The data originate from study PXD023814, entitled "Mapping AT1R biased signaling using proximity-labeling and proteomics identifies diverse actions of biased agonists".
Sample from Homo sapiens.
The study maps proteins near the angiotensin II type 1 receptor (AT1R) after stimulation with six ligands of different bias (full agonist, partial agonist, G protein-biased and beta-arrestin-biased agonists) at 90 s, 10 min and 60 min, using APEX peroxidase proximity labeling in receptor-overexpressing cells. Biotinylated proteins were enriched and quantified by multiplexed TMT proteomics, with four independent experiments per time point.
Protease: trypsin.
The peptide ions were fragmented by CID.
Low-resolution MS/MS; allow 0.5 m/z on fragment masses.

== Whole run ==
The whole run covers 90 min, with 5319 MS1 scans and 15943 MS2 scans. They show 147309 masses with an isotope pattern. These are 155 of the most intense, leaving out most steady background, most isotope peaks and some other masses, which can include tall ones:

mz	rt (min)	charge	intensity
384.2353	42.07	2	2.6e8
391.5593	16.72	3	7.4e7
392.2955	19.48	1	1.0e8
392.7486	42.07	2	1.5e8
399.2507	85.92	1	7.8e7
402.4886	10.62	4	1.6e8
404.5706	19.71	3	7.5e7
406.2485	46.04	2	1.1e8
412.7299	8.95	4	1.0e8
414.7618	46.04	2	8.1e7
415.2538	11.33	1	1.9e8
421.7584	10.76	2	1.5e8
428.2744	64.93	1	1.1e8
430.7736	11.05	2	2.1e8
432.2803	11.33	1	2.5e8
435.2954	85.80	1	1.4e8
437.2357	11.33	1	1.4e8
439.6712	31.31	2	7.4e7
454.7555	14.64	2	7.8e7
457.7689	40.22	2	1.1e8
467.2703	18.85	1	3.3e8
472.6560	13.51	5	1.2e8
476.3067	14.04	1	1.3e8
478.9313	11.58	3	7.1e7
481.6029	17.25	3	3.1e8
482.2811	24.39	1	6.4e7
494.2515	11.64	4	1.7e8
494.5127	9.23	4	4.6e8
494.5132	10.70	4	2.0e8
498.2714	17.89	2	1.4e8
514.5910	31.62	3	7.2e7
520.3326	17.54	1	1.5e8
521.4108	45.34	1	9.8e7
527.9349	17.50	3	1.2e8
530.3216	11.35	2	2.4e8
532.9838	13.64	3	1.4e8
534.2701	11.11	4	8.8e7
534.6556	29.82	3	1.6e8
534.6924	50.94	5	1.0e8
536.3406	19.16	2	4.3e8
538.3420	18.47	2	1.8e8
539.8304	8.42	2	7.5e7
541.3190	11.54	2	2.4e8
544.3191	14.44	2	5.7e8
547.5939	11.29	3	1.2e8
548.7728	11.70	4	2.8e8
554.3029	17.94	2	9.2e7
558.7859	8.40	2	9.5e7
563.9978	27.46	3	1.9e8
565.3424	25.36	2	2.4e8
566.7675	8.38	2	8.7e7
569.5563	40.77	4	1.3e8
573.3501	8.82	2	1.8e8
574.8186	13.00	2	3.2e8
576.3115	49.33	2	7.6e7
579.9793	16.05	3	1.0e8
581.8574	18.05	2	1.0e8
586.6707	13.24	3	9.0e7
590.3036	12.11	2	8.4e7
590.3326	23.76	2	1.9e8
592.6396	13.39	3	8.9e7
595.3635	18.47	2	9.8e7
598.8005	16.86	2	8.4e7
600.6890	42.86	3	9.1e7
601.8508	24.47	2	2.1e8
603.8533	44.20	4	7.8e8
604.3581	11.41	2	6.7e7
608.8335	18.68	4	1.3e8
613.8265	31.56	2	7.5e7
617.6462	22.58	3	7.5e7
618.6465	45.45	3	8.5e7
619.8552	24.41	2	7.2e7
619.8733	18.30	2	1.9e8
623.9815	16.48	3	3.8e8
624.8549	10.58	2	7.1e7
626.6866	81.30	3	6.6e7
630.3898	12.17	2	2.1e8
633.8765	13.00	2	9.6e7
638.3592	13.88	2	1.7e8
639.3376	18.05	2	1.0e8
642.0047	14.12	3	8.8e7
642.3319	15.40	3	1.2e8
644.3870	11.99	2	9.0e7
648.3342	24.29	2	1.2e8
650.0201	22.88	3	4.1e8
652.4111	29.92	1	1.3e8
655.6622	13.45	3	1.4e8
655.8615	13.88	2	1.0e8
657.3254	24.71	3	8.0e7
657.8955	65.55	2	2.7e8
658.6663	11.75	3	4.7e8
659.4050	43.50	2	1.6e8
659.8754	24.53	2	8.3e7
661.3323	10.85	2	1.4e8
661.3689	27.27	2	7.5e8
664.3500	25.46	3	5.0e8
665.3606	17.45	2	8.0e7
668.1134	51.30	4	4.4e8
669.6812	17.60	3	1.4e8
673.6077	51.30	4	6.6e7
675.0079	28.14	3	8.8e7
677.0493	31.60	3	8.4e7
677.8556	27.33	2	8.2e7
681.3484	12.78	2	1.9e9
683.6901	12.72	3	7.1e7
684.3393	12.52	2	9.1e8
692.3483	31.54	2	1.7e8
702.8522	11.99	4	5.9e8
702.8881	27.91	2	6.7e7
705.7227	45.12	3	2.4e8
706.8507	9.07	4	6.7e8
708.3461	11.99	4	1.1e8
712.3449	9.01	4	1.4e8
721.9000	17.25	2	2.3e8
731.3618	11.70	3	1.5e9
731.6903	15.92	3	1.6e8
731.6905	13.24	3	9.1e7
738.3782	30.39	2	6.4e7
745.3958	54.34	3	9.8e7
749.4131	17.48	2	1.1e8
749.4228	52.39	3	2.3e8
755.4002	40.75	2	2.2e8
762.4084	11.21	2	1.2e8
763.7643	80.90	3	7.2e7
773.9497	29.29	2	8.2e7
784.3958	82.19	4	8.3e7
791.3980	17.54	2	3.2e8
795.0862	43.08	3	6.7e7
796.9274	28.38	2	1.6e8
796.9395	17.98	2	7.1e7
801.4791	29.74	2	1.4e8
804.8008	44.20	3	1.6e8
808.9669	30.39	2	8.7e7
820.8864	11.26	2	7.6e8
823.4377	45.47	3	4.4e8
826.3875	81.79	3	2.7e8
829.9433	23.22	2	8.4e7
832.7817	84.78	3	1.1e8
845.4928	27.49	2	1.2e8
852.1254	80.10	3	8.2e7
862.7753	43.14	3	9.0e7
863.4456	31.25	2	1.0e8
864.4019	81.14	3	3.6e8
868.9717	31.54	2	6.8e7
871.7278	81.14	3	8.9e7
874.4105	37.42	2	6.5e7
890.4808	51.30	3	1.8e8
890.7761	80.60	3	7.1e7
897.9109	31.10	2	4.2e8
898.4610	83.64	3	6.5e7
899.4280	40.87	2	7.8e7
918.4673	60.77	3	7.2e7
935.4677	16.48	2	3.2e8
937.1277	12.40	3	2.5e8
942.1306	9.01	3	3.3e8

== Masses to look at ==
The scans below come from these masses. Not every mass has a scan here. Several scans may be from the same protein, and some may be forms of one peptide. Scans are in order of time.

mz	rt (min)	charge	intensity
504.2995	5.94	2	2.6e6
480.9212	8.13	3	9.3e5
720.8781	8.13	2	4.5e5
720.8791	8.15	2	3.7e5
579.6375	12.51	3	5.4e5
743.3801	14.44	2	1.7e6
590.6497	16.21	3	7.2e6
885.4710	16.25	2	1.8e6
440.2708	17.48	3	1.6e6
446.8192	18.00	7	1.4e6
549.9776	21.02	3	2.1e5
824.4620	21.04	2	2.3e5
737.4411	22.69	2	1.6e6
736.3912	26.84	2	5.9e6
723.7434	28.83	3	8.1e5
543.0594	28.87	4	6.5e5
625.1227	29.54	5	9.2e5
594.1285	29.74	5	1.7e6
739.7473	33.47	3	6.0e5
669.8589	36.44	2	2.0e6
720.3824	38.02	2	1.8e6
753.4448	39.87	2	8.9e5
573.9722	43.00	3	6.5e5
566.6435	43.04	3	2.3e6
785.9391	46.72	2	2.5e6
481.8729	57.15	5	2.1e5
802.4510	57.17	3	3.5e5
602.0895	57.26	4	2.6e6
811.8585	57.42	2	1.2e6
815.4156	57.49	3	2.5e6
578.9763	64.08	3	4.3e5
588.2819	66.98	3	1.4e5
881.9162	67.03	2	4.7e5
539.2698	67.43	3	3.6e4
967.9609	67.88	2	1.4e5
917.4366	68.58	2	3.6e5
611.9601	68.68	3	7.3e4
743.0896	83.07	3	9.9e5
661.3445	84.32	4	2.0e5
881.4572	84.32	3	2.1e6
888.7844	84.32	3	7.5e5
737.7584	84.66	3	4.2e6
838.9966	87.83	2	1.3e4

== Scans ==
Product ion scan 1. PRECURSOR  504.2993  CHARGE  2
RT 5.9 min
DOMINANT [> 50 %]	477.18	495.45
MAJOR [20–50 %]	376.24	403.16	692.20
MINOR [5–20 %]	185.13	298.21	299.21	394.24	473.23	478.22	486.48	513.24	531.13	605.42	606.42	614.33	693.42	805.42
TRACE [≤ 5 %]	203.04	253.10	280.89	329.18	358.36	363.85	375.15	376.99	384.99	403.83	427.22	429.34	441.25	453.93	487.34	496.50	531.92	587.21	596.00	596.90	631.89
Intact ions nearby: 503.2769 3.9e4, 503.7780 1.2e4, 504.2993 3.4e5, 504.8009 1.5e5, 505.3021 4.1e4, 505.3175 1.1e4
Assignment: TTLSQTK[TMT6plex]
Confidence: confident, 99%
Identified fragments: 495.45 is parent-H2O²⁺, 477.18 is y2, 403.16 is b4, 692.20 is y4, 376.24 is y1, 394.24 is y5-H2O²⁺, 805.42 is y5, 605.42 is y3, 298.21 is b3-H2O, 478.22 is y2 isotope, 185.13 is b2-H2O, 606.42 is y3 isotope, 513.24 is b5-H2O, 614.33 is b6-H2O, 531.13 is b5, 203.04 is b2, 375.15 is a4, 587.21 is y3-H2O

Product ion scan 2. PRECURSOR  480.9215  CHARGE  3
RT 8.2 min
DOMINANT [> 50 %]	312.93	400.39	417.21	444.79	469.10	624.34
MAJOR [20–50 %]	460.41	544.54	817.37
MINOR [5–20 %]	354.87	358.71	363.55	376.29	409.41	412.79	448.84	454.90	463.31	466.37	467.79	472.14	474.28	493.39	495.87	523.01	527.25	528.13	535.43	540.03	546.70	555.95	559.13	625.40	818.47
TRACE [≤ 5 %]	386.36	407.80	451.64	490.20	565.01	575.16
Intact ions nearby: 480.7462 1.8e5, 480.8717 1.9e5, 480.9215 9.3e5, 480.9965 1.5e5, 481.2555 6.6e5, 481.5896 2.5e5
Assignment: [TMT6plex]-GAPC[Carbamidomethyl]TTPPSAPR
Confidence: fairly confident, 90%
Identified fragments: 312.93 is y6²⁺, 400.39 is b6-H2O²⁺, 624.34 is y6, 817.37 is b6, 409.41 is b6²⁺, 625.40 is y6 isotope, 818.47 is b6 isotope, 527.25 is y5

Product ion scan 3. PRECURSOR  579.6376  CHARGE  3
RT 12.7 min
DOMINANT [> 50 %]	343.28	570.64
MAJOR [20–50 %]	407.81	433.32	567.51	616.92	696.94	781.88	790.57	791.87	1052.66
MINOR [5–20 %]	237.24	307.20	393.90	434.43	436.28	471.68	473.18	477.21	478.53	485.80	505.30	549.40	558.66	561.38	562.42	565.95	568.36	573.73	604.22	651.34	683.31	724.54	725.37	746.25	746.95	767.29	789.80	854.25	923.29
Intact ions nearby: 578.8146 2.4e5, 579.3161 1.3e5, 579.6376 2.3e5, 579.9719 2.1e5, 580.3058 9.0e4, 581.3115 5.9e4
Assignment: [TMT6plex]-SRPDEGVYVC[Carbamidomethyl]VAR
Confidence: confident, 99%
Identified fragments: 343.28 is b4²⁺, 696.94 is b10²⁺, 1052.66 is y9, 781.88 is b12²⁺, 616.92 is b9²⁺, 567.51 is b8²⁺, 407.81 is b5²⁺, 767.29 is y6, 746.25 is b11²⁺, 604.22 is y5, 505.30 is y4, 923.29 is y8, 485.80 is b7²⁺, 573.73 is parent-H2O³⁺, 436.28 is b6²⁺, 473.18 is b2, 237.24 is b2²⁺

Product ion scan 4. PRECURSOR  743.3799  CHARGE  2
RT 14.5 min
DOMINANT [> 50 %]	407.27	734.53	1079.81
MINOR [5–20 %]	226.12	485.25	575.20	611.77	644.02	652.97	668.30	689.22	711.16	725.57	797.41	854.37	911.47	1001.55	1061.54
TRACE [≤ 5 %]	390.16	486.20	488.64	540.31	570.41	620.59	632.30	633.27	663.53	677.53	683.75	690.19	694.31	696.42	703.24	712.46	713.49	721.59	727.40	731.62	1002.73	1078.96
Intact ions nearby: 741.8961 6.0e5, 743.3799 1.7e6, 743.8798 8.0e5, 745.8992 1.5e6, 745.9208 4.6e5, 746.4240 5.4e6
Assignment: [TMT6plex]-PGTPGGTGGPAPQY
Confidence: fairly confident, 90%
Identified fragments: 1079.81 is b11, 407.27 is y3, 734.53 is parent-H2O²⁺, 485.25 is b3, 1001.55 is y11, 911.47 is b9, 797.41 is b7, 689.22 is y7, 668.30 is a6, 575.20 is y5, 1061.54 is b11-H2O, 854.37 is b8, 632.30 is y6, 690.19 is y7 isotope, 390.16 is y3-NH3, 486.20 is b3 isotope, 1002.73 is y11 isotope, 696.42 is b6

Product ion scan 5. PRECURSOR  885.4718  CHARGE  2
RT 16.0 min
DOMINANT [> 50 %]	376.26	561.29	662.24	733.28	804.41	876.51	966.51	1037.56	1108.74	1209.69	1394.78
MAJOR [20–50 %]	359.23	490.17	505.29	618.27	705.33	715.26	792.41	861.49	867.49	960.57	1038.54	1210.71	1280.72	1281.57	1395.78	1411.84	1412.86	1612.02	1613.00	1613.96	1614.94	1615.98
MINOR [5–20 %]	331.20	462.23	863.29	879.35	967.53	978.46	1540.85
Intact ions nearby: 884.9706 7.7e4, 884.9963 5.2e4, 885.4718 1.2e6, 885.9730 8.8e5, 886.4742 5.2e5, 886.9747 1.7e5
Assignment: [TMT6plex]-EMATAASSSSLEK[TMT6plex]
Confidence: confident, 99%
Identified fragments: 1037.56 is y8, 876.51 is parent-H2O²⁺, 804.41 is b6, 733.28 is b5, 1108.74 is y9, 966.51 is y7, 662.24 is b4, 1209.69 is y10, 561.29 is b3, 376.26 is y1, 1394.78 is b12, 359.23 is b1, 490.17 is b2, 705.33 is y4, 1280.72 is y11, 1411.84 is y12, 792.41 is y5, 505.29 is y2, 618.27 is y3, 1210.71 is y10 isotope, 715.26 is b5-H2O, 1038.54 is y8 isotope, 1281.57 is y11 isotope, 1412.86 is y12 isotope, 1395.78 is b12 isotope, 861.49 is y6-H2O, 960.57 is b8-H2O, 879.35 is y6, 967.53 is y7 isotope, 331.20 is a1, 978.46 is b8, 462.23 is a2

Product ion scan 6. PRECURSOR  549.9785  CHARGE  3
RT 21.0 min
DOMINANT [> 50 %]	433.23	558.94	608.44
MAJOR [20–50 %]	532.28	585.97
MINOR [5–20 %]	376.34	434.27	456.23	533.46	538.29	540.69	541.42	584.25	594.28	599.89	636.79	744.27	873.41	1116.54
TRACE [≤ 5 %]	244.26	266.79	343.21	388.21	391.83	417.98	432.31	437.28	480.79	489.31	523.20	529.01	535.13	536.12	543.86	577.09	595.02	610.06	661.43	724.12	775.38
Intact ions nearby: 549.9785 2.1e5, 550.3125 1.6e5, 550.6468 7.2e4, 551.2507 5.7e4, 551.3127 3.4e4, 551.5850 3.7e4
Assignment: [TMT6plex]-LIQC[Carbamidomethyl]ENEVGK[TMT6plex]
Confidence: confident, 99%
Identified fragments: 433.23 is y2, 608.44 is b8²⁺, 558.94 is b7²⁺, 532.28 is y3, 376.34 is y1, 434.27 is y2 isotope, 584.25 is b3, 1116.54 is b7, 636.79 is b9²⁺, 456.23 is b2, 873.41 is b5, 744.27 is b4, 388.21 is y5²⁺, 775.38 is y5, 661.43 is y4, 266.79 is y3²⁺, 437.28 is b5²⁺, 343.21 is b1

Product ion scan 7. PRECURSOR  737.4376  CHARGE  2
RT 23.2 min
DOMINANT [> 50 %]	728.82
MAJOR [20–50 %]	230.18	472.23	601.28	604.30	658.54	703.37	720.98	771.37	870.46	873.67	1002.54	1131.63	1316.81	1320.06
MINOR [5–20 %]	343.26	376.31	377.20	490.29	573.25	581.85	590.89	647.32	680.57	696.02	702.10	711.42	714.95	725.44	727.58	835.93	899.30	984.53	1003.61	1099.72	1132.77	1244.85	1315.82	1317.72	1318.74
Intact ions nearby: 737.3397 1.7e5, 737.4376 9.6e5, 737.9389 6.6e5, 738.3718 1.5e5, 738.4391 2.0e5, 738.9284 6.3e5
Assignment: [TMT6plex]-LEEGLVNNK[TMT6plex]
Confidence: confident, 99%
Identified fragments: 728.82 is parent-H2O²⁺, 873.67 is y6, 604.30 is y3, 601.28 is b3, 771.37 is b5, 472.23 is b2, 870.46 is b6, 1131.63 is y8, 1002.54 is y7, 703.37 is y4, 376.31 is y1, 984.53 is b7, 490.29 is y2, 343.26 is b1, 573.25 is a3, 1132.77 is y8 isotope, 1003.61 is y7 isotope

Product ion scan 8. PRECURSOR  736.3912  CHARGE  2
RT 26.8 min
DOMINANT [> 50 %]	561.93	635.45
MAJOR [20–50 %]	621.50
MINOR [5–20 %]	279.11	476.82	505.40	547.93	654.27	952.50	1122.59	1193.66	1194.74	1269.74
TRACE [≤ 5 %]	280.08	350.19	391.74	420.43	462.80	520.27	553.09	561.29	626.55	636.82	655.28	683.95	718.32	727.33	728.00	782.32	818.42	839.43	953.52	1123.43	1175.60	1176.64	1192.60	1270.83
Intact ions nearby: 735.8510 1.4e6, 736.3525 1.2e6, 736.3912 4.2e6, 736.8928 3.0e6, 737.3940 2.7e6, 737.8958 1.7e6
Assignment: [TMT6plex]-GETHQGIGLFPS
Confidence: confident, 99%
Identified fragments: 635.45 is b10²⁺, 561.93 is b9²⁺, 505.40 is b8²⁺, 1122.59 is b9, 476.82 is b7²⁺, 952.50 is b7, 654.27 is b4, 1269.74 is b10, 350.19 is y3, 727.33 is parent-H2O²⁺, 683.95 is b11²⁺, 1270.83 is b10 isotope, 1123.43 is b9 isotope, 782.32 is b5, 953.52 is b7 isotope, 818.42 is y8, 839.43 is b6, 655.28 is b4 isotope, 520.27 is y5

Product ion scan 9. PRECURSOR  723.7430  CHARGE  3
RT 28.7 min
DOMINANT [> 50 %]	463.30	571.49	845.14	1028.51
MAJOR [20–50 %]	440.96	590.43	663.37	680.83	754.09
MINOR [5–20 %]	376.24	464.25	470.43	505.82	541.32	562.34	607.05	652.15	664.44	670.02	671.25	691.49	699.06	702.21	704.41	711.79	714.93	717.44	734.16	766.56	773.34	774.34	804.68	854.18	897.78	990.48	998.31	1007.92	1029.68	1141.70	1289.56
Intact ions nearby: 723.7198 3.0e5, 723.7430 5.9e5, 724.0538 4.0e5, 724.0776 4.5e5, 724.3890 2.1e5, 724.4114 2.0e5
Assignment: [TMT6plex]-TLEEAPSAPPQGVTVSK[TMT6plex]
Confidence: confident, 99%
Identified fragments: 571.49 is y9²⁺, 845.14 is b15-H2O²⁺, 463.30 is y2, 1028.51 is b8, 754.09 is b13²⁺, 663.37 is y4, 897.78 is b16²⁺, 773.34 is b5, 1029.68 is b8 isotope, 562.34 is y3, 376.24 is y1, 704.41 is b12²⁺, 854.18 is b15²⁺, 699.06 is y12²⁺, 505.82 is b8-H2O²⁺, 804.68 is b14²⁺, 464.25 is y2 isotope, 607.05 is y10²⁺, 702.21 is b4, 1141.70 is y9, 664.44 is y4 isotope, 774.34 is b5 isotope

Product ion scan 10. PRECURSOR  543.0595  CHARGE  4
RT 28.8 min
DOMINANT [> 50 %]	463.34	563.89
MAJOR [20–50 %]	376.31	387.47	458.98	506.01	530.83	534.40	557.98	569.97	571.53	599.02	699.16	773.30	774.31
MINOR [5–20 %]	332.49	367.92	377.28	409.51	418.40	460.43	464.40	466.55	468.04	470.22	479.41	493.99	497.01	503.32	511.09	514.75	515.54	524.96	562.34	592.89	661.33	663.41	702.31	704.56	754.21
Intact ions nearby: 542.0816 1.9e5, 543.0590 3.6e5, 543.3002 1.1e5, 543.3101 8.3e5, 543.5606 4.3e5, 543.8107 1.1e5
Same neutral mass as scan 9, at another charge and at about the same time. Recurring here: that scan's b12²⁺, b13²⁺, y1, y2, y3, y4, y9²⁺ and y12²⁺.
Assignment: [TMT6plex]-TLEEAPSAPPQGVTVSK[TMT6plex]
Confidence: fairly confident, 90%
Identified fragments: 463.34 is y2, 773.30 is b5, 506.01 is b8-H2O²⁺, 571.53 is y9²⁺, 376.31 is y1, 699.16 is y12²⁺, 774.31 is b5 isotope, 464.40 is y2 isotope, 562.34 is y3, 702.31 is b4, 514.75 is b8²⁺, 663.41 is y4, 754.21 is b13²⁺, 332.49 is y4²⁺, 704.56 is b12²⁺, 377.28 is y1 isotope, 479.41 is b7²⁺

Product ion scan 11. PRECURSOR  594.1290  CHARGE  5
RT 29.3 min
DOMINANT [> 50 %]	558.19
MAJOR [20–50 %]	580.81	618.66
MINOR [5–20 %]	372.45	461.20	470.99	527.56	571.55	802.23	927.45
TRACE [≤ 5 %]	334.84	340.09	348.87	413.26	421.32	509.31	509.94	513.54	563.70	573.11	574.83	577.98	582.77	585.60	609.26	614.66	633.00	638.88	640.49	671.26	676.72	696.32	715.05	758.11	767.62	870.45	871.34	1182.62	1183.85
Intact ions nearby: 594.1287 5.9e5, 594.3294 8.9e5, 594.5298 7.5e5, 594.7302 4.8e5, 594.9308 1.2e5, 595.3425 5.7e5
Assignment: [TMT6plex]-ELSHEDLEPPPEHIPPPPRPPK[TMT6plex]
Confidence: confident, 99%
Identified fragments: 558.19 is y8²⁺, 580.81 is b13³⁺, 618.66 is b14³⁺, 470.99 is b6²⁺, 527.56 is b7²⁺, 927.45 is b14²⁺, 802.23 is b12²⁺, 509.31 is y7²⁺, 614.66 is y9²⁺, 413.26 is b5²⁺, 640.49 is b9²⁺, 1182.62 is b8

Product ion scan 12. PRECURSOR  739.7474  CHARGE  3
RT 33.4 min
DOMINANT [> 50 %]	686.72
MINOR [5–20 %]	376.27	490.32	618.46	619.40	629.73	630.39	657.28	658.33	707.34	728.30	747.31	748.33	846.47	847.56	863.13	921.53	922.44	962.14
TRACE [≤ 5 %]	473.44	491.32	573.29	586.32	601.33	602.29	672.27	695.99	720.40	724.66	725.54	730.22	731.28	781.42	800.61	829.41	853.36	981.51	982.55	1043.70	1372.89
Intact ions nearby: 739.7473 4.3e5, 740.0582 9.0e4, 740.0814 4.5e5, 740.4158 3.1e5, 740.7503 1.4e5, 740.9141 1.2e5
Assignment: [TMT6plex]-QEVAPVQYNIVEQNK[TMT6plex]
Confidence: confident, 99%
Identified fragments: 686.72 is b10²⁺, 490.32 is y2, 657.28 is b4, 846.47 is y5, 618.46 is y3, 747.31 is y4, 847.56 is y5 isotope, 376.27 is y1, 629.73 is b9²⁺, 658.33 is b4 isotope, 619.40 is y3 isotope, 829.41 is y5-NH3, 853.36 is b6, 586.32 is b3, 981.51 is b7, 800.61 is b12²⁺, 601.33 is y3-NH3

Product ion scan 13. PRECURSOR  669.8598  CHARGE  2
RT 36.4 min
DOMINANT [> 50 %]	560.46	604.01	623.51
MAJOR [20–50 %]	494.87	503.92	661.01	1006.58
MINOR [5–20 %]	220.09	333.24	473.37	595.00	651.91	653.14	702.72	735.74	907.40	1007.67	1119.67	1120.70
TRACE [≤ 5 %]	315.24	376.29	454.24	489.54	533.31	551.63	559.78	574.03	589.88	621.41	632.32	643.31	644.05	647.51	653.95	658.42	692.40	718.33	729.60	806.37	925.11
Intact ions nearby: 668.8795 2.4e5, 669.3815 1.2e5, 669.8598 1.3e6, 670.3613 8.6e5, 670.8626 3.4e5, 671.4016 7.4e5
Assignment: [TMT6plex]-DLYANTVLSGG
Confidence: confident, 99%
Identified fragments: 661.01 is parent-H2O²⁺, 1006.58 is b7, 1119.67 is b8, 333.24 is y4, 1007.67 is b7 isotope, 1120.70 is b8 isotope, 220.09 is y3, 907.40 is b6, 621.41 is b3, 647.51 is y7, 806.37 is b5, 718.33 is y8, 533.31 is y6, 315.24 is y4-H2O, 692.40 is b4

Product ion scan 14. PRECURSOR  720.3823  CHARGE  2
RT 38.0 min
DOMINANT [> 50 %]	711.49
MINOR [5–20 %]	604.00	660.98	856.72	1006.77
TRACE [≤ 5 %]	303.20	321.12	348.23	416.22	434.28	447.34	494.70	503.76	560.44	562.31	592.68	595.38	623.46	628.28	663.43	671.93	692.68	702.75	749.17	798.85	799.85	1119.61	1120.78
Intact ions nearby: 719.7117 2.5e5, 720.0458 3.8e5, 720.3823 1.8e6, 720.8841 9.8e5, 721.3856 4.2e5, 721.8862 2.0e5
Relative to scan 13, this peptide measures about 101.05 Da heavier. Recurring here: that scan's b7 and b8. Shifted by that mass: that scan's y4 to 434.28 (y5 here).
Assignment: [TMT6plex]-DLYANTVLSGGT
Confidence: leaning, 75%
Other possibilities: other [doubtful, 25%]
Identified fragments: 711.49 is parent-H2O²⁺, 1006.77 is b7, 1119.61 is b8, 434.28 is y5, 1120.78 is b8 isotope

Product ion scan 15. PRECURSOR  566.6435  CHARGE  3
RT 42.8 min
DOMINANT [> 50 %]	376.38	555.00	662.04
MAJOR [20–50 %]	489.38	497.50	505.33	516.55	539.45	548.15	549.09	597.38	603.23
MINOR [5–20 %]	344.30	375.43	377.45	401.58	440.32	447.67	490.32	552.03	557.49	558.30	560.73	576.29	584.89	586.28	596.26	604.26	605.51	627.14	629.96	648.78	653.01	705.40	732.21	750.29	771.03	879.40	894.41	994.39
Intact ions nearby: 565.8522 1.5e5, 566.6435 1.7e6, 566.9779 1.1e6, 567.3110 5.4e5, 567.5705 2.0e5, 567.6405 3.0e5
Assignment: [TMT6plex]-EMIFEDTNLK[TMT6plex]
Confidence: confident, 99%
Identified fragments: 662.04 is b9²⁺, 376.38 is y1, 497.50 is b6²⁺, 603.23 is b3 or y3, 489.38 is y2, 548.15 is b7²⁺ or y7²⁺, 539.45 is b7-H2O²⁺ or y7-H2O²⁺, 560.73 is parent-H2O³⁺, 879.40 is b5, 750.29 is b4, 653.01 is b9-H2O²⁺, 377.45 is y1 isotope, 586.28 is y3-NH3 or b3-NH3, 994.39 is b6, 440.32 is b5²⁺, 732.21 is b4-H2O

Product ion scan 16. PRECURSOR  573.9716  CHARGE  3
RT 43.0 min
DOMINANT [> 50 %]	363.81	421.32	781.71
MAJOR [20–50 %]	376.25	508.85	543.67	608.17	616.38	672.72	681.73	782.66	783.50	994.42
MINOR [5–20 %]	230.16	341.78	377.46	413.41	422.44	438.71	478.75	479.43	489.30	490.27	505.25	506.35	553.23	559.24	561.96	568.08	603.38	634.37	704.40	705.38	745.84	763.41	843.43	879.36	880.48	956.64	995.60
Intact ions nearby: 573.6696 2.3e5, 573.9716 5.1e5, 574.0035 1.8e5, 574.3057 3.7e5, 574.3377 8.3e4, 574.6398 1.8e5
Against scan 15, the neutral mass is about 21.98 Da heavier. The peaks in common include that scan's b5, y1 and y2. Moved by the same mass, divided by the ion's charge: scan 15's b6²⁺ to 508.85.
Assignment: [TMT6plex]-EMIFEDTNLK[TMT6plex] with a sodium ion in place of a proton (+21.982 Da) (unlocalised)
Confidence: fairly confident, 90%
Identified fragments: 421.32 is y5²⁺, 376.25 is y1, 508.85 is b6²⁺, 681.73 is y9²⁺, 568.08 is parent-H2O³⁺, 704.40 is y4, 559.24 is y7²⁺ or b7²⁺, 879.36 is b5, 603.38 is y3 or b3, 490.27 is b2, 489.30 is y2, 705.38 is y4 isotope, 880.48 is b5 isotope

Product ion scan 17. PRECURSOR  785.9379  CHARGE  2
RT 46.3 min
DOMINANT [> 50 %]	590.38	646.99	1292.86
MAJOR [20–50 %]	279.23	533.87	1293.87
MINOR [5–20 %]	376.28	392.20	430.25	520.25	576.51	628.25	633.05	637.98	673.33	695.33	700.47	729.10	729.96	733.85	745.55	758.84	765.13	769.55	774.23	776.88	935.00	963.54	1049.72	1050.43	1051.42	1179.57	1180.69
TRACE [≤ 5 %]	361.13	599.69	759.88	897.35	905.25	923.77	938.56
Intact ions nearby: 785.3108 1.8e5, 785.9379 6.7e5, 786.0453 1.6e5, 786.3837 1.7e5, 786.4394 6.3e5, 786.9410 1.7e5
Assignment: [TMT6plex]-THLIQEDILPY
Confidence: leaning, 65%
Other possibilities: other [doubtful, 35%]
Identified fragments: 590.38 is b8²⁺, 1292.86 is b9, 646.99 is b9²⁺, 533.87 is b7²⁺, 279.23 is y2, 1293.87 is b9 isotope, 1179.57 is b8, 1049.72 is b7-NH3, 776.88 is parent-H2O²⁺, 392.20 is y3, 1180.69 is b8 isotope

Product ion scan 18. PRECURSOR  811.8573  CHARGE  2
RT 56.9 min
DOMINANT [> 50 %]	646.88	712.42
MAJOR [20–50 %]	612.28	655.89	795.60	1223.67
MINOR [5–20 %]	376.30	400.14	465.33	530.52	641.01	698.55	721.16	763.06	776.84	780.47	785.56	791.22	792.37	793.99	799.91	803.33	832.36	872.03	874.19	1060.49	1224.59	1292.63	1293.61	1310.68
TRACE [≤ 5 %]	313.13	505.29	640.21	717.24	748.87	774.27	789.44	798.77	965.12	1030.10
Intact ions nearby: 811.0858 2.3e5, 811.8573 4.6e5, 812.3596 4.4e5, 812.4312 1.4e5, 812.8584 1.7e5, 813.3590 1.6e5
Assignment: [TMT6plex]-LMNEDPMYSMY
Confidence: confident, 99%
Identified fragments: 1223.67 is b8, 1292.63 is b9-H2O, 832.36 is b5, 1060.49 is b7, 791.22 is y6, 1224.59 is b8 isotope, 1310.68 is b9, 400.14 is y3, 792.37 is y6 isotope, 313.13 is y2, 717.24 is b4

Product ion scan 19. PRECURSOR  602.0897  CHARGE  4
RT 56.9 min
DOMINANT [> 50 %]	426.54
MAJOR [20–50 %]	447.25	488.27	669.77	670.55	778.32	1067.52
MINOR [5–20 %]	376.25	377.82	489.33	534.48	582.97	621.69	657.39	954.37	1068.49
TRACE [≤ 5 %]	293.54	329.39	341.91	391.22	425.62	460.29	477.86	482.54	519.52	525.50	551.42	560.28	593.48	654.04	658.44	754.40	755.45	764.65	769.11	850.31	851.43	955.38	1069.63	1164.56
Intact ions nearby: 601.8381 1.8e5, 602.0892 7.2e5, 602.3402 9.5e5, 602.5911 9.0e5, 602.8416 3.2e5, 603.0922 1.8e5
Assignment: [TMT6plex]-ETYTDDLPPPPVPPPAIK[TMT6plex]
Confidence: confident, 99%
Identified fragments: 426.54 is y6²⁺, 778.32 is b12²⁺, 669.77 is y11²⁺, 1067.52 is b7, 534.48 is b7²⁺, 1068.49 is b7 isotope, 621.69 is y10²⁺, 377.82 is y5²⁺, 489.33 is y2, 954.37 is b6, 657.39 is y4, 376.25 is y1, 955.38 is b6 isotope, 658.44 is y4 isotope, 460.29 is b2, 754.40 is y5, 560.28 is y3, 329.39 is y4²⁺, 769.11 is b12-H2O²⁺, 851.43 is y6, 1164.56 is b8

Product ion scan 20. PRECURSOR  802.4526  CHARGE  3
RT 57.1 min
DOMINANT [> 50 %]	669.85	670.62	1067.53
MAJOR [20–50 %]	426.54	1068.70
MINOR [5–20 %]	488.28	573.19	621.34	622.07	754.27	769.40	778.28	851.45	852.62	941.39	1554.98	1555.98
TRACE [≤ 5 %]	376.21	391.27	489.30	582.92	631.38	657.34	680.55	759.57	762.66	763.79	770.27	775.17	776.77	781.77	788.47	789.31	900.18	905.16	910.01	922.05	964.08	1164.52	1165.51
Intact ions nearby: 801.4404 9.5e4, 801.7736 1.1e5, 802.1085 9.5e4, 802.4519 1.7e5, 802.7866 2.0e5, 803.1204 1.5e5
The same neutral mass as scan 19, at another charge and at about the same time. The peaks in common include that scan's b12²⁺, y1, y4, y5, y6, y6²⁺, y10²⁺ and y11²⁺.
Assignment: [TMT6plex]-ETYTDDLPPPPVPPPAIK[TMT6plex]
Confidence: fairly confident, 90%
Identified fragments: 669.85 is y11²⁺, 1067.53 is b7, 1068.70 is b7 isotope, 426.54 is y6²⁺, 778.28 is b12²⁺, 851.45 is y6, 621.34 is y10²⁺, 573.19 is y9²⁺, 1554.98 is b12, 754.27 is y5, 631.38 is b9²⁺, 1164.52 is b8, 657.34 is y4, 376.21 is y1

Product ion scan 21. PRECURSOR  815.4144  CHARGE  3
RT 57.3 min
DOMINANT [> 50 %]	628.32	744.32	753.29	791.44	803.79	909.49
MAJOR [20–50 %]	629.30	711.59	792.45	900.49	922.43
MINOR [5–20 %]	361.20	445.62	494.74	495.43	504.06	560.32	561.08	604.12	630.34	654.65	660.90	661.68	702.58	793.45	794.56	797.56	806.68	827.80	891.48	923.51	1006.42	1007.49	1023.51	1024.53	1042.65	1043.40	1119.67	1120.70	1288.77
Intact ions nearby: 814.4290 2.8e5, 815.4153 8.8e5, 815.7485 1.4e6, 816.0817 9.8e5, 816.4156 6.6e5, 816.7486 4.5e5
Assignment: [TMT6plex]-DLYANTVLSGGTTMYPGIADR
Confidence: fairly confident, 90%
Identified fragments: 628.32 is y6, 791.44 is y7, 792.45 is y7 isotope, 629.30 is y6 isotope, 922.43 is y8, 711.59 is b12²⁺, 1006.42 is b7 or y9-NH3, 560.32 is b8²⁺, 923.51 is y8 isotope, 1119.67 is b8, 827.80 is b14²⁺, 660.90 is b11²⁺, 361.20 is y3, 702.58 is b12-H2O²⁺, 1042.65 is b18²⁺, 1023.51 is y9, 1024.53 is y9 isotope

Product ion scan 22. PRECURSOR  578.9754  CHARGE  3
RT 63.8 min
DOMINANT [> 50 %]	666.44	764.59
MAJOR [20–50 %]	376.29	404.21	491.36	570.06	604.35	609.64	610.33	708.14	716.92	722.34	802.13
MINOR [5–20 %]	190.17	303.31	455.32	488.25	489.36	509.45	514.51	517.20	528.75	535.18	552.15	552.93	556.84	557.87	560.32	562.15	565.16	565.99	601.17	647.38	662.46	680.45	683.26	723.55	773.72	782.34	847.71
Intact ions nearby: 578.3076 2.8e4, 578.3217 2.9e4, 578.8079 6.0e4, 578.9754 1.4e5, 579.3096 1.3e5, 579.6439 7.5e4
Assignment: [TMT6plex]-SYELPDGQVITIGN
Confidence: fairly confident, 90%
Identified fragments: 764.59 is b12-H2O²⁺, 666.44 is b10²⁺, 802.13 is b13²⁺, 609.64 is b9²⁺, 722.34 is b4, 708.14 is b11-H2O²⁺, 404.21 is y4, 716.92 is b11²⁺, 517.20 is y5, 560.32 is b8²⁺, 773.72 is b12²⁺, 190.17 is y2, 303.31 is y3

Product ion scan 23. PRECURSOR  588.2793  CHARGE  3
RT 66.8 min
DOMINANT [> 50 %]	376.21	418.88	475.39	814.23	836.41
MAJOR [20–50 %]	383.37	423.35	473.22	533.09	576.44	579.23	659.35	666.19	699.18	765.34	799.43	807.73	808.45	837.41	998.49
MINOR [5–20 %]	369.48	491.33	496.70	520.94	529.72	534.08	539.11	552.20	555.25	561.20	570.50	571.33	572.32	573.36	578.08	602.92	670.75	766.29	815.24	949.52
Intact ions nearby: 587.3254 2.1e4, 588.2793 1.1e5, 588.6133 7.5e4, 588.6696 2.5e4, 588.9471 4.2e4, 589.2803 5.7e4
Assignment: [TMT6plex]-LC[Carbamidomethyl]YVALDFEQEM[Oxidation]
Confidence: confident, 99%
Identified fragments: 475.39 is b6²⁺, 814.23 is y6, 836.41 is b5, 765.34 is b4, 699.18 is y5, 799.43 is b11²⁺, 666.19 is b3, 837.41 is b5 isotope, 998.49 is y8, 670.75 is b9²⁺, 815.24 is y6 isotope, 766.29 is b4 isotope, 949.52 is b6, 552.20 is y4

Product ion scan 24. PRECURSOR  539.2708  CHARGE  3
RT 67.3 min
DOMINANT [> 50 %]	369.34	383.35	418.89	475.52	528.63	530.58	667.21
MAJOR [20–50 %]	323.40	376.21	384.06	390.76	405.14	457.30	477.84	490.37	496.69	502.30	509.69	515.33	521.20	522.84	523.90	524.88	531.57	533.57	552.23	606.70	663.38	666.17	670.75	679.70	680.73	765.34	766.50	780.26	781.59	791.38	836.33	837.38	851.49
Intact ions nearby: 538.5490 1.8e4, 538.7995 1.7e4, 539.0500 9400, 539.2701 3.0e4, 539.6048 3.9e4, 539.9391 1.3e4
Compared with scan 23, the neutral mass is about 147.03 Da lighter. Shared peaks include scan 23's b3, b4, b5, b6²⁺ and b9²⁺. Moved by the same mass: scan 23's y4 to 405.14 (y3 here), y5 to 552.23 (y4 here), y6 to 667.21 (y5 here), y8 to 851.49 (y7 here).
Assignment: [TMT6plex]-LC[Carbamidomethyl]YVALDFEQE
Confidence: fairly confident, 90%
Identified fragments: 418.89 is b5²⁺, 475.52 is b6²⁺, 667.21 is y5, 765.34 is b4, 836.33 is b5, 851.49 is y7, 606.70 is b8²⁺, 552.23 is y4, 780.26 is y6, 666.17 is b3, 405.14 is y3, 670.75 is b9²⁺, 533.57 is parent-H2O³⁺, 837.38 is b5 isotope

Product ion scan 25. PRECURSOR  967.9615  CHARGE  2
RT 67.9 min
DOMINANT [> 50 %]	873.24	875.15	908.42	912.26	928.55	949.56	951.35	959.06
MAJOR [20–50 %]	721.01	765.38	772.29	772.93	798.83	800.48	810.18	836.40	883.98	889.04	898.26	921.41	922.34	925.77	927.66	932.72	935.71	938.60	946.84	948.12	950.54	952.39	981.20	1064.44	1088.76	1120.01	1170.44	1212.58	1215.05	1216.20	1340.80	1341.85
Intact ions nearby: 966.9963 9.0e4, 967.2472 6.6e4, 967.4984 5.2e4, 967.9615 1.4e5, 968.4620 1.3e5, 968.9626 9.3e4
Against scan 23, the neutral mass is about 172.09 Da heavier. The peaks in common include that scan's b4, b5 and b6. Moved by the same mass: scan 23's y8 to 1170.44 (y10 here).
Assignment: [TMT6plex]-LC[Carbamidomethyl]YVALDFEQEM[Oxidation]AT
Confidence: tentative, 55%
Other possibilities: other [tentative, 45%]
Identified fragments: 949.56 is b6, 959.06 is parent-H2O²⁺, 765.38 is b4, 950.54 is b6 isotope, 836.40 is b5, 1340.80 is b9, 1064.44 is b7, 1341.85 is b9 isotope, 1170.44 is y10

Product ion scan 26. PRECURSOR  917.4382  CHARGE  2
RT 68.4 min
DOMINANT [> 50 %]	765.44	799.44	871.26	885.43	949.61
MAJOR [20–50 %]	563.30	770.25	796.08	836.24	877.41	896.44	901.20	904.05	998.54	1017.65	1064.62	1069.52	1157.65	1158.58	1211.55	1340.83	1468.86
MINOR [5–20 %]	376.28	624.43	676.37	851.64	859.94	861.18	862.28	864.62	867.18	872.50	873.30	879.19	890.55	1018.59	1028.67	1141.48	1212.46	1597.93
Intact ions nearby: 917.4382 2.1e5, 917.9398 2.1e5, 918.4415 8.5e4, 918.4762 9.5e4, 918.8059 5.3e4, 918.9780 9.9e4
Relative to scan 23, the neutral mass is about 71.05 Da heavier. The peaks in common include scan 23's b4, b5 and b6. Shifted by that mass: that scan's y5 to 770.25 (y6 here), y6 to 885.43 (y7 here), y8 to 1069.52 (y9 here).
Assignment: [TMT6plex]-LC[Carbamidomethyl]YVALDFEQEM[Oxidation]A
Confidence: confident, 99%
Identified fragments: 885.43 is y7, 949.61 is b6, 765.44 is b4, 1064.62 is b7, 1069.52 is y9, 1340.83 is b9, 836.24 is b5, 1211.55 is b8, 998.54 is y8, 770.25 is y6, 1468.86 is b10, 1212.46 is b8 isotope, 1597.93 is b11

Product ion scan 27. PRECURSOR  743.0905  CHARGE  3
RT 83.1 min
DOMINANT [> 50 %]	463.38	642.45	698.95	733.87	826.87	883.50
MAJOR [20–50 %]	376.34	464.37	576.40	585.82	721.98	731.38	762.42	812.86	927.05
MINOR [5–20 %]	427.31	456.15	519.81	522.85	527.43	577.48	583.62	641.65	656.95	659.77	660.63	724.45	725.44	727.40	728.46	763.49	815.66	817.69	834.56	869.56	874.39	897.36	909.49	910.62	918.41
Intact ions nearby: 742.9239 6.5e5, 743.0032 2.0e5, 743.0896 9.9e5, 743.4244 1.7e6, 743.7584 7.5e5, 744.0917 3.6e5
Assignment: [TMT6plex]-ILASLSTFQQM[Oxidation]WISK[TMT6plex]
Confidence: confident, 98%
Identified fragments: 463.38 is y2, 733.87 is b11²⁺, 826.87 is b12²⁺, 576.40 is y3, 376.34 is y1, 464.37 is y2 isotope, 762.42 is y4, 727.40 is b5, 577.48 is y3 isotope, 659.77 is b10²⁺, 728.46 is b5 isotope, 656.95 is y8²⁺, 909.49 is y5, 527.43 is b3, 724.45 is b11-H2O²⁺, 522.85 is b8-H2O²⁺, 583.62 is y7²⁺, 456.15 is b2, 817.69 is b12-H2O²⁺

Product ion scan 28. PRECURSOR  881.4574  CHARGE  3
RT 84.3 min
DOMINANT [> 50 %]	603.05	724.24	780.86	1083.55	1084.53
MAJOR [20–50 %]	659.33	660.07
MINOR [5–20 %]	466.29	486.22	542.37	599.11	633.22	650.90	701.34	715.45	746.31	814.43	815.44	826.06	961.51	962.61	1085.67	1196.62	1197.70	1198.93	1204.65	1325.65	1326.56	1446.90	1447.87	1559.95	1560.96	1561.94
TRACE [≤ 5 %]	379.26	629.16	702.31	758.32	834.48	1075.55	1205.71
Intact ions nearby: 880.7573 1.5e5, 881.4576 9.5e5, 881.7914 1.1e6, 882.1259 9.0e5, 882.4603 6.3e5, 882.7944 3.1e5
Assignment: [TMT6plex]-SGVEVLFNELEIPVEEYSFGR
Confidence: confident, 99%
Identified fragments: 724.24 is b11²⁺, 1083.55 is y9, 1084.53 is y9 isotope, 780.86 is b12²⁺, 603.05 is b9²⁺, 659.33 is b10²⁺, 542.37 is y9²⁺, 961.51 is b7, 701.34 is b5, 1196.62 is y10, 814.43 is b6, 599.11 is y10²⁺, 1559.95 is b12, 962.61 is b7 isotope, 1204.65 is b9, 1446.90 is b11, 815.44 is b6 isotope, 1447.87 is b11 isotope, 1325.65 is y11, 466.29 is y4, 1326.56 is y11 isotope, 1205.71 is b9 isotope, 702.31 is b5 isotope, 758.32 is y6, 1075.55 is b8, 629.16 is y5, 379.26 is y3

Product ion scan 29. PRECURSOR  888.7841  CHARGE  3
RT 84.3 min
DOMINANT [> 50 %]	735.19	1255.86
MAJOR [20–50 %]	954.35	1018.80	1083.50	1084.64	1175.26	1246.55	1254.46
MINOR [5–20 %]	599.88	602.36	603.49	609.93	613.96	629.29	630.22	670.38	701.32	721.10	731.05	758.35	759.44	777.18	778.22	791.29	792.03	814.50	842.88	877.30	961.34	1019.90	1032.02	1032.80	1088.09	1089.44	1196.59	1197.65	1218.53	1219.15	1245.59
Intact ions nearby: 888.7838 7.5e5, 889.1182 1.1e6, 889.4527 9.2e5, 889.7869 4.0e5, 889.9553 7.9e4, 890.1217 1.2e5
Assignment: [TMT6plex]-SGVEVLFNELEIPVEEYSFGR and a sodium ion in place of a proton (+21.982 Da), position not fixed by the fragments
Confidence: tentative, 40%
Other possibilities: other [tentative, 60%]
Identified fragments: 735.19 is b11²⁺, 954.35 is b15²⁺, 1018.80 is b16²⁺, 1083.50 is y9, 629.29 is y5, 814.50 is b6, 731.05 is y12²⁺, 602.36 is b4, 758.35 is y6, 1032.02 is y17²⁺, 701.32 is b5, 1196.59 is y10, 1245.59 is b20²⁺, 1197.65 is y10 isotope, 630.22 is y5 isotope

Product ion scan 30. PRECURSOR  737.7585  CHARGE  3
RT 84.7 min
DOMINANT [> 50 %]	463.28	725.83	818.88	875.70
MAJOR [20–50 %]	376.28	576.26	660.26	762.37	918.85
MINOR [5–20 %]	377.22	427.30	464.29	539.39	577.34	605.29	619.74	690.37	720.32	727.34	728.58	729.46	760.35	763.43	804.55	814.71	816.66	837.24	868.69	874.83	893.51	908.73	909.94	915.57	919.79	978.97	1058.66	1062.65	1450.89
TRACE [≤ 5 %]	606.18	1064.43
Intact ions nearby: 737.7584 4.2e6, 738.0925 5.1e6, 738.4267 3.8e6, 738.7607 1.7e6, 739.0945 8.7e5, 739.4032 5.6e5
Compared with scan 27, the neutral mass is about 16.00 Da lighter. The peaks in common include scan 27's b5, b10²⁺, y1, y2, y3 and y4. Shifted by that mass, divided by the ion's charge: that scan's b11²⁺ to 725.83, b12²⁺ to 818.88, y5 to 893.51.
Assignment: [TMT6plex]-ILASLSTFQQMWISK[TMT6plex]
Confidence: confident, 99%
Identified fragments: 725.83 is b11²⁺, 818.88 is b12²⁺, 463.28 is y2, 918.85 is b14²⁺, 376.28 is y1, 576.26 is y3, 762.37 is y4, 660.26 is b10²⁺, 464.29 is y2 isotope, 874.83 is b13²⁺, 727.34 is b5, 909.94 is b14-H2O²⁺ or b14-NH3²⁺, 577.34 is y3 isotope, 763.43 is y4 isotope, 377.22 is y1 isotope, 893.51 is y5, 690.37 is y9-H2O²⁺, 1062.65 is b8, 814.71 is b6, 915.57 is b7

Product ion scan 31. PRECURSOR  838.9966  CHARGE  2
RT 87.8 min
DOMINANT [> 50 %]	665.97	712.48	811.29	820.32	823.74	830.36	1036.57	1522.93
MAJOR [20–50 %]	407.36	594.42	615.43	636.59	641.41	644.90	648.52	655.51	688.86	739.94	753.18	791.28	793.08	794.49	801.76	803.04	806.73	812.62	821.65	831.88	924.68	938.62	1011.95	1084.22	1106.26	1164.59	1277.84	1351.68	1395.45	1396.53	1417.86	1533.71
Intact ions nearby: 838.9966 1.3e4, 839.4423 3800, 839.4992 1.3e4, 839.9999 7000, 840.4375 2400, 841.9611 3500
Assignment: [TMT6plex]-VAIQAVLSLYASGR
Confidence: confident, 99%
Identified fragments: 830.36 is parent-H2O²⁺, 1036.57 is y10, 811.29 is b6, 712.48 is b5, 753.18 is y7, 924.68 is b7, 641.41 is b4, 1164.59 is y11, 1277.84 is y12, 1417.86 is a12, 794.49 is b6-NH3

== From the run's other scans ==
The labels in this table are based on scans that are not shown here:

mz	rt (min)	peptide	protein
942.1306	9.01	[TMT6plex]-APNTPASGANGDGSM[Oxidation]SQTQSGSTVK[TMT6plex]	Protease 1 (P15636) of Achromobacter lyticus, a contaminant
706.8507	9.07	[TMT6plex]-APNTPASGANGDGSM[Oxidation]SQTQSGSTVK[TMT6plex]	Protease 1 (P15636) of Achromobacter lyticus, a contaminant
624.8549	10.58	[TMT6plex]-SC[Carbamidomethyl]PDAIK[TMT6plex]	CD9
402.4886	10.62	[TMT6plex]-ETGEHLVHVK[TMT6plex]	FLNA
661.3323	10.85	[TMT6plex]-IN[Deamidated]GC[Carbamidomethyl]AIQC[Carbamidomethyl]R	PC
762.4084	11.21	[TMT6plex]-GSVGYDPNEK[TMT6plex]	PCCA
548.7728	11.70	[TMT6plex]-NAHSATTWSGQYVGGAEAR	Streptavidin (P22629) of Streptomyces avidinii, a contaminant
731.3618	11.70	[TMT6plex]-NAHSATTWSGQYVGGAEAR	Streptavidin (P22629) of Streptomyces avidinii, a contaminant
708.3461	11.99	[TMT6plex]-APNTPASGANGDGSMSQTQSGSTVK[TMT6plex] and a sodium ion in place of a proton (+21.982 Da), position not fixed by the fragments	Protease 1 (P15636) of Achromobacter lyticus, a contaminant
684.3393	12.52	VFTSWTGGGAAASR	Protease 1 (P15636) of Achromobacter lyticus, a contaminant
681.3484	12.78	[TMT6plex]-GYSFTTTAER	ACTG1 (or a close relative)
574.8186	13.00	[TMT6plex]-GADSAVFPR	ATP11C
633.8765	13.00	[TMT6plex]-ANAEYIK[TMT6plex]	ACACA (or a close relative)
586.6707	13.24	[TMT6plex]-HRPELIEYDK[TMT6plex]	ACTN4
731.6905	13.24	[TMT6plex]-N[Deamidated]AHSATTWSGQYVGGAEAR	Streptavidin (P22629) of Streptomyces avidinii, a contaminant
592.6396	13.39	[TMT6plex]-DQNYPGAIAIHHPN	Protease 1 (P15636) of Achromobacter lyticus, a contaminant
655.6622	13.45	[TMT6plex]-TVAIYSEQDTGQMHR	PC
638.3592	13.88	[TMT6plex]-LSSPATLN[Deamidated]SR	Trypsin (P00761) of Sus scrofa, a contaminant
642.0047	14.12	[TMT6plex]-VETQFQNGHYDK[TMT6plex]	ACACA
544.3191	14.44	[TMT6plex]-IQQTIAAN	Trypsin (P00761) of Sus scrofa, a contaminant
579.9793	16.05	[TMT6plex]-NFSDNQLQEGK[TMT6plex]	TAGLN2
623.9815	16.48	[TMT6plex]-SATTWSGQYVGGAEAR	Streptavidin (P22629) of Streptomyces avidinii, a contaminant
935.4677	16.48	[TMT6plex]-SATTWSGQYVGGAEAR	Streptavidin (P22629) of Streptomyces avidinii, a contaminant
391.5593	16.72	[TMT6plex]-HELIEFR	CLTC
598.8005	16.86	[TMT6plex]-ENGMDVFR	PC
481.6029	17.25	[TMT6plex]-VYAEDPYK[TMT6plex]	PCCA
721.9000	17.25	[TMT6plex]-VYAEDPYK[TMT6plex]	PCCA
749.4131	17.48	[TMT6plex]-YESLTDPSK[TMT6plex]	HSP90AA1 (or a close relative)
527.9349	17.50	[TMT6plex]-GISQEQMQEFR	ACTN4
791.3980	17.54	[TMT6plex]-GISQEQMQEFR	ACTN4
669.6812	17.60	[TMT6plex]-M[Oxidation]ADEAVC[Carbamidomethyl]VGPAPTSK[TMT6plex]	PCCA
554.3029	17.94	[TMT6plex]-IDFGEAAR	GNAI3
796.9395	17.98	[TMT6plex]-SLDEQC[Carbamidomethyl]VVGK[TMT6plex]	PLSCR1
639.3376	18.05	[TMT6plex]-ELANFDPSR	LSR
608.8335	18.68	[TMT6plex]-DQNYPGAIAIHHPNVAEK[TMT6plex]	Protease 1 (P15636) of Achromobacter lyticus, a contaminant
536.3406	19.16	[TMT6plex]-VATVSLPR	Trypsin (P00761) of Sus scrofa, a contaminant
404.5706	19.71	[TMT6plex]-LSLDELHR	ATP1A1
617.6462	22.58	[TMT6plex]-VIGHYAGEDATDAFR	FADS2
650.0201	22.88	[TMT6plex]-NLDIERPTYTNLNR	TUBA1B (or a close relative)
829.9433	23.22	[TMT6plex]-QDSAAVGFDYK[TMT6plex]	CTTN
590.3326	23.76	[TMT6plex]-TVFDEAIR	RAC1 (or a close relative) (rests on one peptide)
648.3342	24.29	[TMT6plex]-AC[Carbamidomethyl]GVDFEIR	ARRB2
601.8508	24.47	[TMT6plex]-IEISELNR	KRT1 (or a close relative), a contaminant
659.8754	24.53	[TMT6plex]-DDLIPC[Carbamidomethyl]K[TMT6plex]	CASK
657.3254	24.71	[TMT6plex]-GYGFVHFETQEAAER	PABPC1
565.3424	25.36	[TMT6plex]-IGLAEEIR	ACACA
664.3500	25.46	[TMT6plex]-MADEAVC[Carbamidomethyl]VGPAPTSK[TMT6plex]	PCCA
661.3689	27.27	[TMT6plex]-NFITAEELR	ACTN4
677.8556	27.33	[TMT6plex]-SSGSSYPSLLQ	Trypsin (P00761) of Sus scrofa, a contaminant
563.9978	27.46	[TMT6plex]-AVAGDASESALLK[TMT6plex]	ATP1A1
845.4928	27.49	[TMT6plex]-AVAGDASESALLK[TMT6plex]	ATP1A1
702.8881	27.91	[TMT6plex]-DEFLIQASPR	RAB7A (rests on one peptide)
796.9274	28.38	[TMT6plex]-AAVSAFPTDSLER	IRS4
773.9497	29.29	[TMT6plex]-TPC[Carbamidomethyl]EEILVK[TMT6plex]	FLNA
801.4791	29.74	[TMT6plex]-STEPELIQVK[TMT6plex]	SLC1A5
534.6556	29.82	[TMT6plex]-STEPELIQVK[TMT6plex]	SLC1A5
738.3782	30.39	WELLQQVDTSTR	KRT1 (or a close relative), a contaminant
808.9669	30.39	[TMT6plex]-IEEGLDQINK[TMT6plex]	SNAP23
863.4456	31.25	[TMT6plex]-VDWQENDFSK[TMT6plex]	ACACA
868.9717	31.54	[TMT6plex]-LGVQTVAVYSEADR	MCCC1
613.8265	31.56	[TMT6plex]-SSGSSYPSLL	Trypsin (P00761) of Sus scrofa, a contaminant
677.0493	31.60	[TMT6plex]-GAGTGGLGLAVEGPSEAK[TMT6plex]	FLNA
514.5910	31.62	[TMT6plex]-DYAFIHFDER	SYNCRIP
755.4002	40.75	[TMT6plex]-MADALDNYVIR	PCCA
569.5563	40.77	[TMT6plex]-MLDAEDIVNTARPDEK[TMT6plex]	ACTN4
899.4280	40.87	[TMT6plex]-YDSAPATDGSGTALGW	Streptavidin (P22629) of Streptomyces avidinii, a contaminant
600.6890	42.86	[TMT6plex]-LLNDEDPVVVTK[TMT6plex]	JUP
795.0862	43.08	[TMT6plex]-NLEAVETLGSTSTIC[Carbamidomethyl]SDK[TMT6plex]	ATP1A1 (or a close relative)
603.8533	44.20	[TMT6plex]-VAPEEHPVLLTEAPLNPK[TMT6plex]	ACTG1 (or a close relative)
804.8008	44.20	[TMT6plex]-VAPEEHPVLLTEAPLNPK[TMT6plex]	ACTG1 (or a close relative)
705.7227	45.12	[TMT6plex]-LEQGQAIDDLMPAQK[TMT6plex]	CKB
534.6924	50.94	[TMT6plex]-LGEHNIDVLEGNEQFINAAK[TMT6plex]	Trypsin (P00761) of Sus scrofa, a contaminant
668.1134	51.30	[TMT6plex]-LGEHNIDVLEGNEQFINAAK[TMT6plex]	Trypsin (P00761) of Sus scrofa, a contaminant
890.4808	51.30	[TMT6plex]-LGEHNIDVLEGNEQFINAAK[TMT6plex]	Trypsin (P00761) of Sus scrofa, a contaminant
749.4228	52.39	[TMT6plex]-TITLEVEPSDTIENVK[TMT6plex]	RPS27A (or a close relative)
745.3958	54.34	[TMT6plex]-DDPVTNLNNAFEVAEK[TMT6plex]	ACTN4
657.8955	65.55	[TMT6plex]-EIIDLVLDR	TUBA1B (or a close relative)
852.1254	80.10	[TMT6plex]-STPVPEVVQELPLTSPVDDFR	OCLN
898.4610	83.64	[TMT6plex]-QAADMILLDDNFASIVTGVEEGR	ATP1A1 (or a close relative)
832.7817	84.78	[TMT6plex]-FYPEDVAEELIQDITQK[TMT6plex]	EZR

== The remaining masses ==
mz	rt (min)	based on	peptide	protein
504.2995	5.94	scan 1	TTLSQTK[TMT6plex]	MYO1B
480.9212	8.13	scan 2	[TMT6plex]-GAPC[Carbamidomethyl]TTPPSAPR	EPHB4
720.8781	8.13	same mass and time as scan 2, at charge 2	[TMT6plex]-GAPC[Carbamidomethyl]TTPPSAPR	EPHB4
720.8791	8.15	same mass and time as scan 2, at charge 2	[TMT6plex]-GAPC[Carbamidomethyl]TTPPSAPR	EPHB4
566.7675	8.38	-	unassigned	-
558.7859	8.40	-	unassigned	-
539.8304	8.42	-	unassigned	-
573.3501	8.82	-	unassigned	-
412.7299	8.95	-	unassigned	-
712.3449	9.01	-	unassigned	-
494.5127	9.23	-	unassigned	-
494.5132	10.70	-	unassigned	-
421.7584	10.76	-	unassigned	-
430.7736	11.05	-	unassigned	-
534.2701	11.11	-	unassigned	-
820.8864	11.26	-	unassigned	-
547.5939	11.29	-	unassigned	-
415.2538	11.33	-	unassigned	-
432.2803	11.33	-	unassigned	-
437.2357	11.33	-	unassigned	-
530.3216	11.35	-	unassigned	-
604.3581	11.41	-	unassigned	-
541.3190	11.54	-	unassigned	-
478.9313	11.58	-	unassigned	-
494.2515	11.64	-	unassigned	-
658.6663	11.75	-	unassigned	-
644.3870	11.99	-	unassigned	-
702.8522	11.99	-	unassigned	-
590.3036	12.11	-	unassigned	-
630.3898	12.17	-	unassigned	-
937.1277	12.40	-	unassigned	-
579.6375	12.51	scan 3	[TMT6plex]-SRPDEGVYVC[Carbamidomethyl]VAR	ROBO1
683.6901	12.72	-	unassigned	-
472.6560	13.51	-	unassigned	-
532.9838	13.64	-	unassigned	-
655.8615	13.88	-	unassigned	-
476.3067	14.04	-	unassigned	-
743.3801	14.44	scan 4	[TMT6plex]-PGTPGGTGGPAPQY	EPHB4
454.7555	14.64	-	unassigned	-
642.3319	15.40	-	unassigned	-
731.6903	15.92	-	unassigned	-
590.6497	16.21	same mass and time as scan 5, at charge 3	[TMT6plex]-EMATAASSSSLEK[TMT6plex]	ACTG1 (or a close relative)
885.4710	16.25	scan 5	[TMT6plex]-EMATAASSSSLEK[TMT6plex]	ACTG1 (or a close relative)
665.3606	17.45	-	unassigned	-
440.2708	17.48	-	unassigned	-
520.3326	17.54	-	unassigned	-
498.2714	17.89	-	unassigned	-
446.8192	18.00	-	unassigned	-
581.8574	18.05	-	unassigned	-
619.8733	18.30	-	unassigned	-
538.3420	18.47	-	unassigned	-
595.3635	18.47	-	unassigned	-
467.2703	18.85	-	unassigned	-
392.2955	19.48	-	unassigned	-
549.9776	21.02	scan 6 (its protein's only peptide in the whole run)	[TMT6plex]-LIQC[Carbamidomethyl]ENEVGK[TMT6plex]	SMG7 (rests on one peptide)
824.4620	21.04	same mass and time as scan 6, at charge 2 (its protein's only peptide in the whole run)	[TMT6plex]-LIQC[Carbamidomethyl]ENEVGK[TMT6plex]	SMG7 (rests on one peptide)
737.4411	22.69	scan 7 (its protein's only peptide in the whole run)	[TMT6plex]-LEEGLVNNK[TMT6plex]	WDR36 (rests on one peptide)
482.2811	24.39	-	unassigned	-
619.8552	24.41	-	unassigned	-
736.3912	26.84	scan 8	[TMT6plex]-GETHQGIGLFPS	STAM
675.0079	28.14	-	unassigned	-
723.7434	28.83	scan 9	[TMT6plex]-TLEEAPSAPPQGVTVSK[TMT6plex]	ROBO1
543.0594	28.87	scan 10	[TMT6plex]-TLEEAPSAPPQGVTVSK[TMT6plex]	ROBO1
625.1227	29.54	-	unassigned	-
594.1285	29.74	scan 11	[TMT6plex]-ELSHEDLEPPPEHIPPPPRPPK[TMT6plex]	PTPN1
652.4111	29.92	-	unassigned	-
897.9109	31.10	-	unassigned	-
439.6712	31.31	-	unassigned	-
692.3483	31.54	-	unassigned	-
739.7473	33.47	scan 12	[TMT6plex]-QEVAPVQYNIVEQNK[TMT6plex]	ROBO1
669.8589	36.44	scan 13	[TMT6plex]-DLYANTVLSGG	ACTG1 (or a close relative)
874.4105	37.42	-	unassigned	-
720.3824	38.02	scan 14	[TMT6plex]-DLYANTVLSGGT (uncertain)	ACTG1 (or a close relative), if the peptide is right
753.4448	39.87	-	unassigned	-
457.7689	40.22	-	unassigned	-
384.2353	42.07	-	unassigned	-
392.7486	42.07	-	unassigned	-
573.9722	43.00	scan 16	[TMT6plex]-EMIFEDTNLK[TMT6plex] and a sodium ion in place of a proton (+21.982 Da), position not fixed by the fragments	PTPN1
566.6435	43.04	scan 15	[TMT6plex]-EMIFEDTNLK[TMT6plex]	PTPN1
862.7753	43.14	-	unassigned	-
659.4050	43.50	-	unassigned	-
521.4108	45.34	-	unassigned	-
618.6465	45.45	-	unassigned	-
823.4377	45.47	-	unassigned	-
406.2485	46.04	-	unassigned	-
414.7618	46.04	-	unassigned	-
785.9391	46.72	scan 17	[TMT6plex]-THLIQEDILPY (uncertain)	ROBO1, if the peptide is right
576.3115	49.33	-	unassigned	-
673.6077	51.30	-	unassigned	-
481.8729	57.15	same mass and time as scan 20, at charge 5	[TMT6plex]-ETYTDDLPPPPVPPPAIK[TMT6plex]	ROBO1
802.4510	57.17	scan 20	[TMT6plex]-ETYTDDLPPPPVPPPAIK[TMT6plex]	ROBO1
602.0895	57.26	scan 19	[TMT6plex]-ETYTDDLPPPPVPPPAIK[TMT6plex]	ROBO1
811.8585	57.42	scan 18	[TMT6plex]-LMNEDPMYSMY	STAM
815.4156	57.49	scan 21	[TMT6plex]-DLYANTVLSGGTTMYPGIADR	ACTG1 (or a close relative)
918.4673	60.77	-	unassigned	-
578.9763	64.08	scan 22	[TMT6plex]-SYELPDGQVITIGN	ACTG1 (or a close relative)
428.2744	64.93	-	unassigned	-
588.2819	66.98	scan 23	[TMT6plex]-LC[Carbamidomethyl]YVALDFEQEM[Oxidation]	ACTG1 (or a close relative)
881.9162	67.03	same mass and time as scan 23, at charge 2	[TMT6plex]-LC[Carbamidomethyl]YVALDFEQEM[Oxidation]	ACTG1 (or a close relative)
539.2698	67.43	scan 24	[TMT6plex]-LC[Carbamidomethyl]YVALDFEQE	ACTG1 (or a close relative)
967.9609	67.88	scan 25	[TMT6plex]-LC[Carbamidomethyl]YVALDFEQEM[Oxidation]AT (uncertain)	ACTG1 (or a close relative), if the peptide is right
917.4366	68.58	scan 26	[TMT6plex]-LC[Carbamidomethyl]YVALDFEQEM[Oxidation]A	ACTG1 (or a close relative)
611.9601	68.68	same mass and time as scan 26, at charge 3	[TMT6plex]-LC[Carbamidomethyl]YVALDFEQEM[Oxidation]A	ACTG1 (or a close relative)
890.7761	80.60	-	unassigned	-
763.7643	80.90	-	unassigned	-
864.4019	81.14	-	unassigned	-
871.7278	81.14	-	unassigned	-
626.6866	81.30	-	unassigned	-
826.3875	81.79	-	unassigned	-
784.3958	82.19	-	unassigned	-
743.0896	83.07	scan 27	[TMT6plex]-ILASLSTFQQM[Oxidation]WISK[TMT6plex]	ACTG1 (or a close relative)
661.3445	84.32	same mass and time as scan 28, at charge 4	[TMT6plex]-SGVEVLFNELEIPVEEYSFGR	MYO1B
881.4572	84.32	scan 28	[TMT6plex]-SGVEVLFNELEIPVEEYSFGR	MYO1B
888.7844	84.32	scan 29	[TMT6plex]-SGVEVLFNELEIPVEEYSFGR, carrying a sodium ion in place of a proton (+21.982 Da) at an undetermined site (only a guess)	MYO1B, if the peptide is right
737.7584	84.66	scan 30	[TMT6plex]-ILASLSTFQQMWISK[TMT6plex]	ACTG1 (or a close relative)
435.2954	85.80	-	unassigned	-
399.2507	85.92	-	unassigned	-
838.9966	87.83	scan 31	[TMT6plex]-VAIQAVLSLYASGR	ACTG1 (or a close relative)

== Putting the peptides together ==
- Scans 1 and 28: 2 peptides of Unconventional myosin-Ib (MYO1B, O43795). These scans cover residues 662-682 and 1080-1086 of its 1136 residues. Scan 29 may belong here too.
- Scans 2 and 4: 2 peptides of Ephrin type-B receptor 4 (EPHB4, P54760). These scans cover residues 317-328 and 974-987 of its 987 residues.
- Scans 3, 9, 10, 12, 19 and 20: 4 peptides of Roundabout homolog 1 (ROBO1, Q9Y6N7). These scans cover residues 138-150, 770-786, 1107-1121 and 1474-1491 of its 1651 residues. Scan 17 may belong here too.
- Scans 5, 13, 21, 22, 23, 24, 26, 27, 30 and 31: 9 peptides of Actin, cytoplasmic 2 (ACTG1, P63261). These scans cover residues 134-147, 216-252, 292-312 and 345-359 of its 375 residues. Each could also come from a close relative. Scans 14 and 25 may belong here too.
- Scans 8 and 18: 2 peptides of Signal transducing adapter molecule 1 (STAM, Q92783). These scans cover residues 250-261 and 374-384 of its 540 residues.
- Scans 11, 15 and 16: 2 peptides of Tyrosine-protein phosphatase non-receptor type 1 (PTPN1, P18031). These scans cover residues 132-141 and 293-314 of its 435 residues.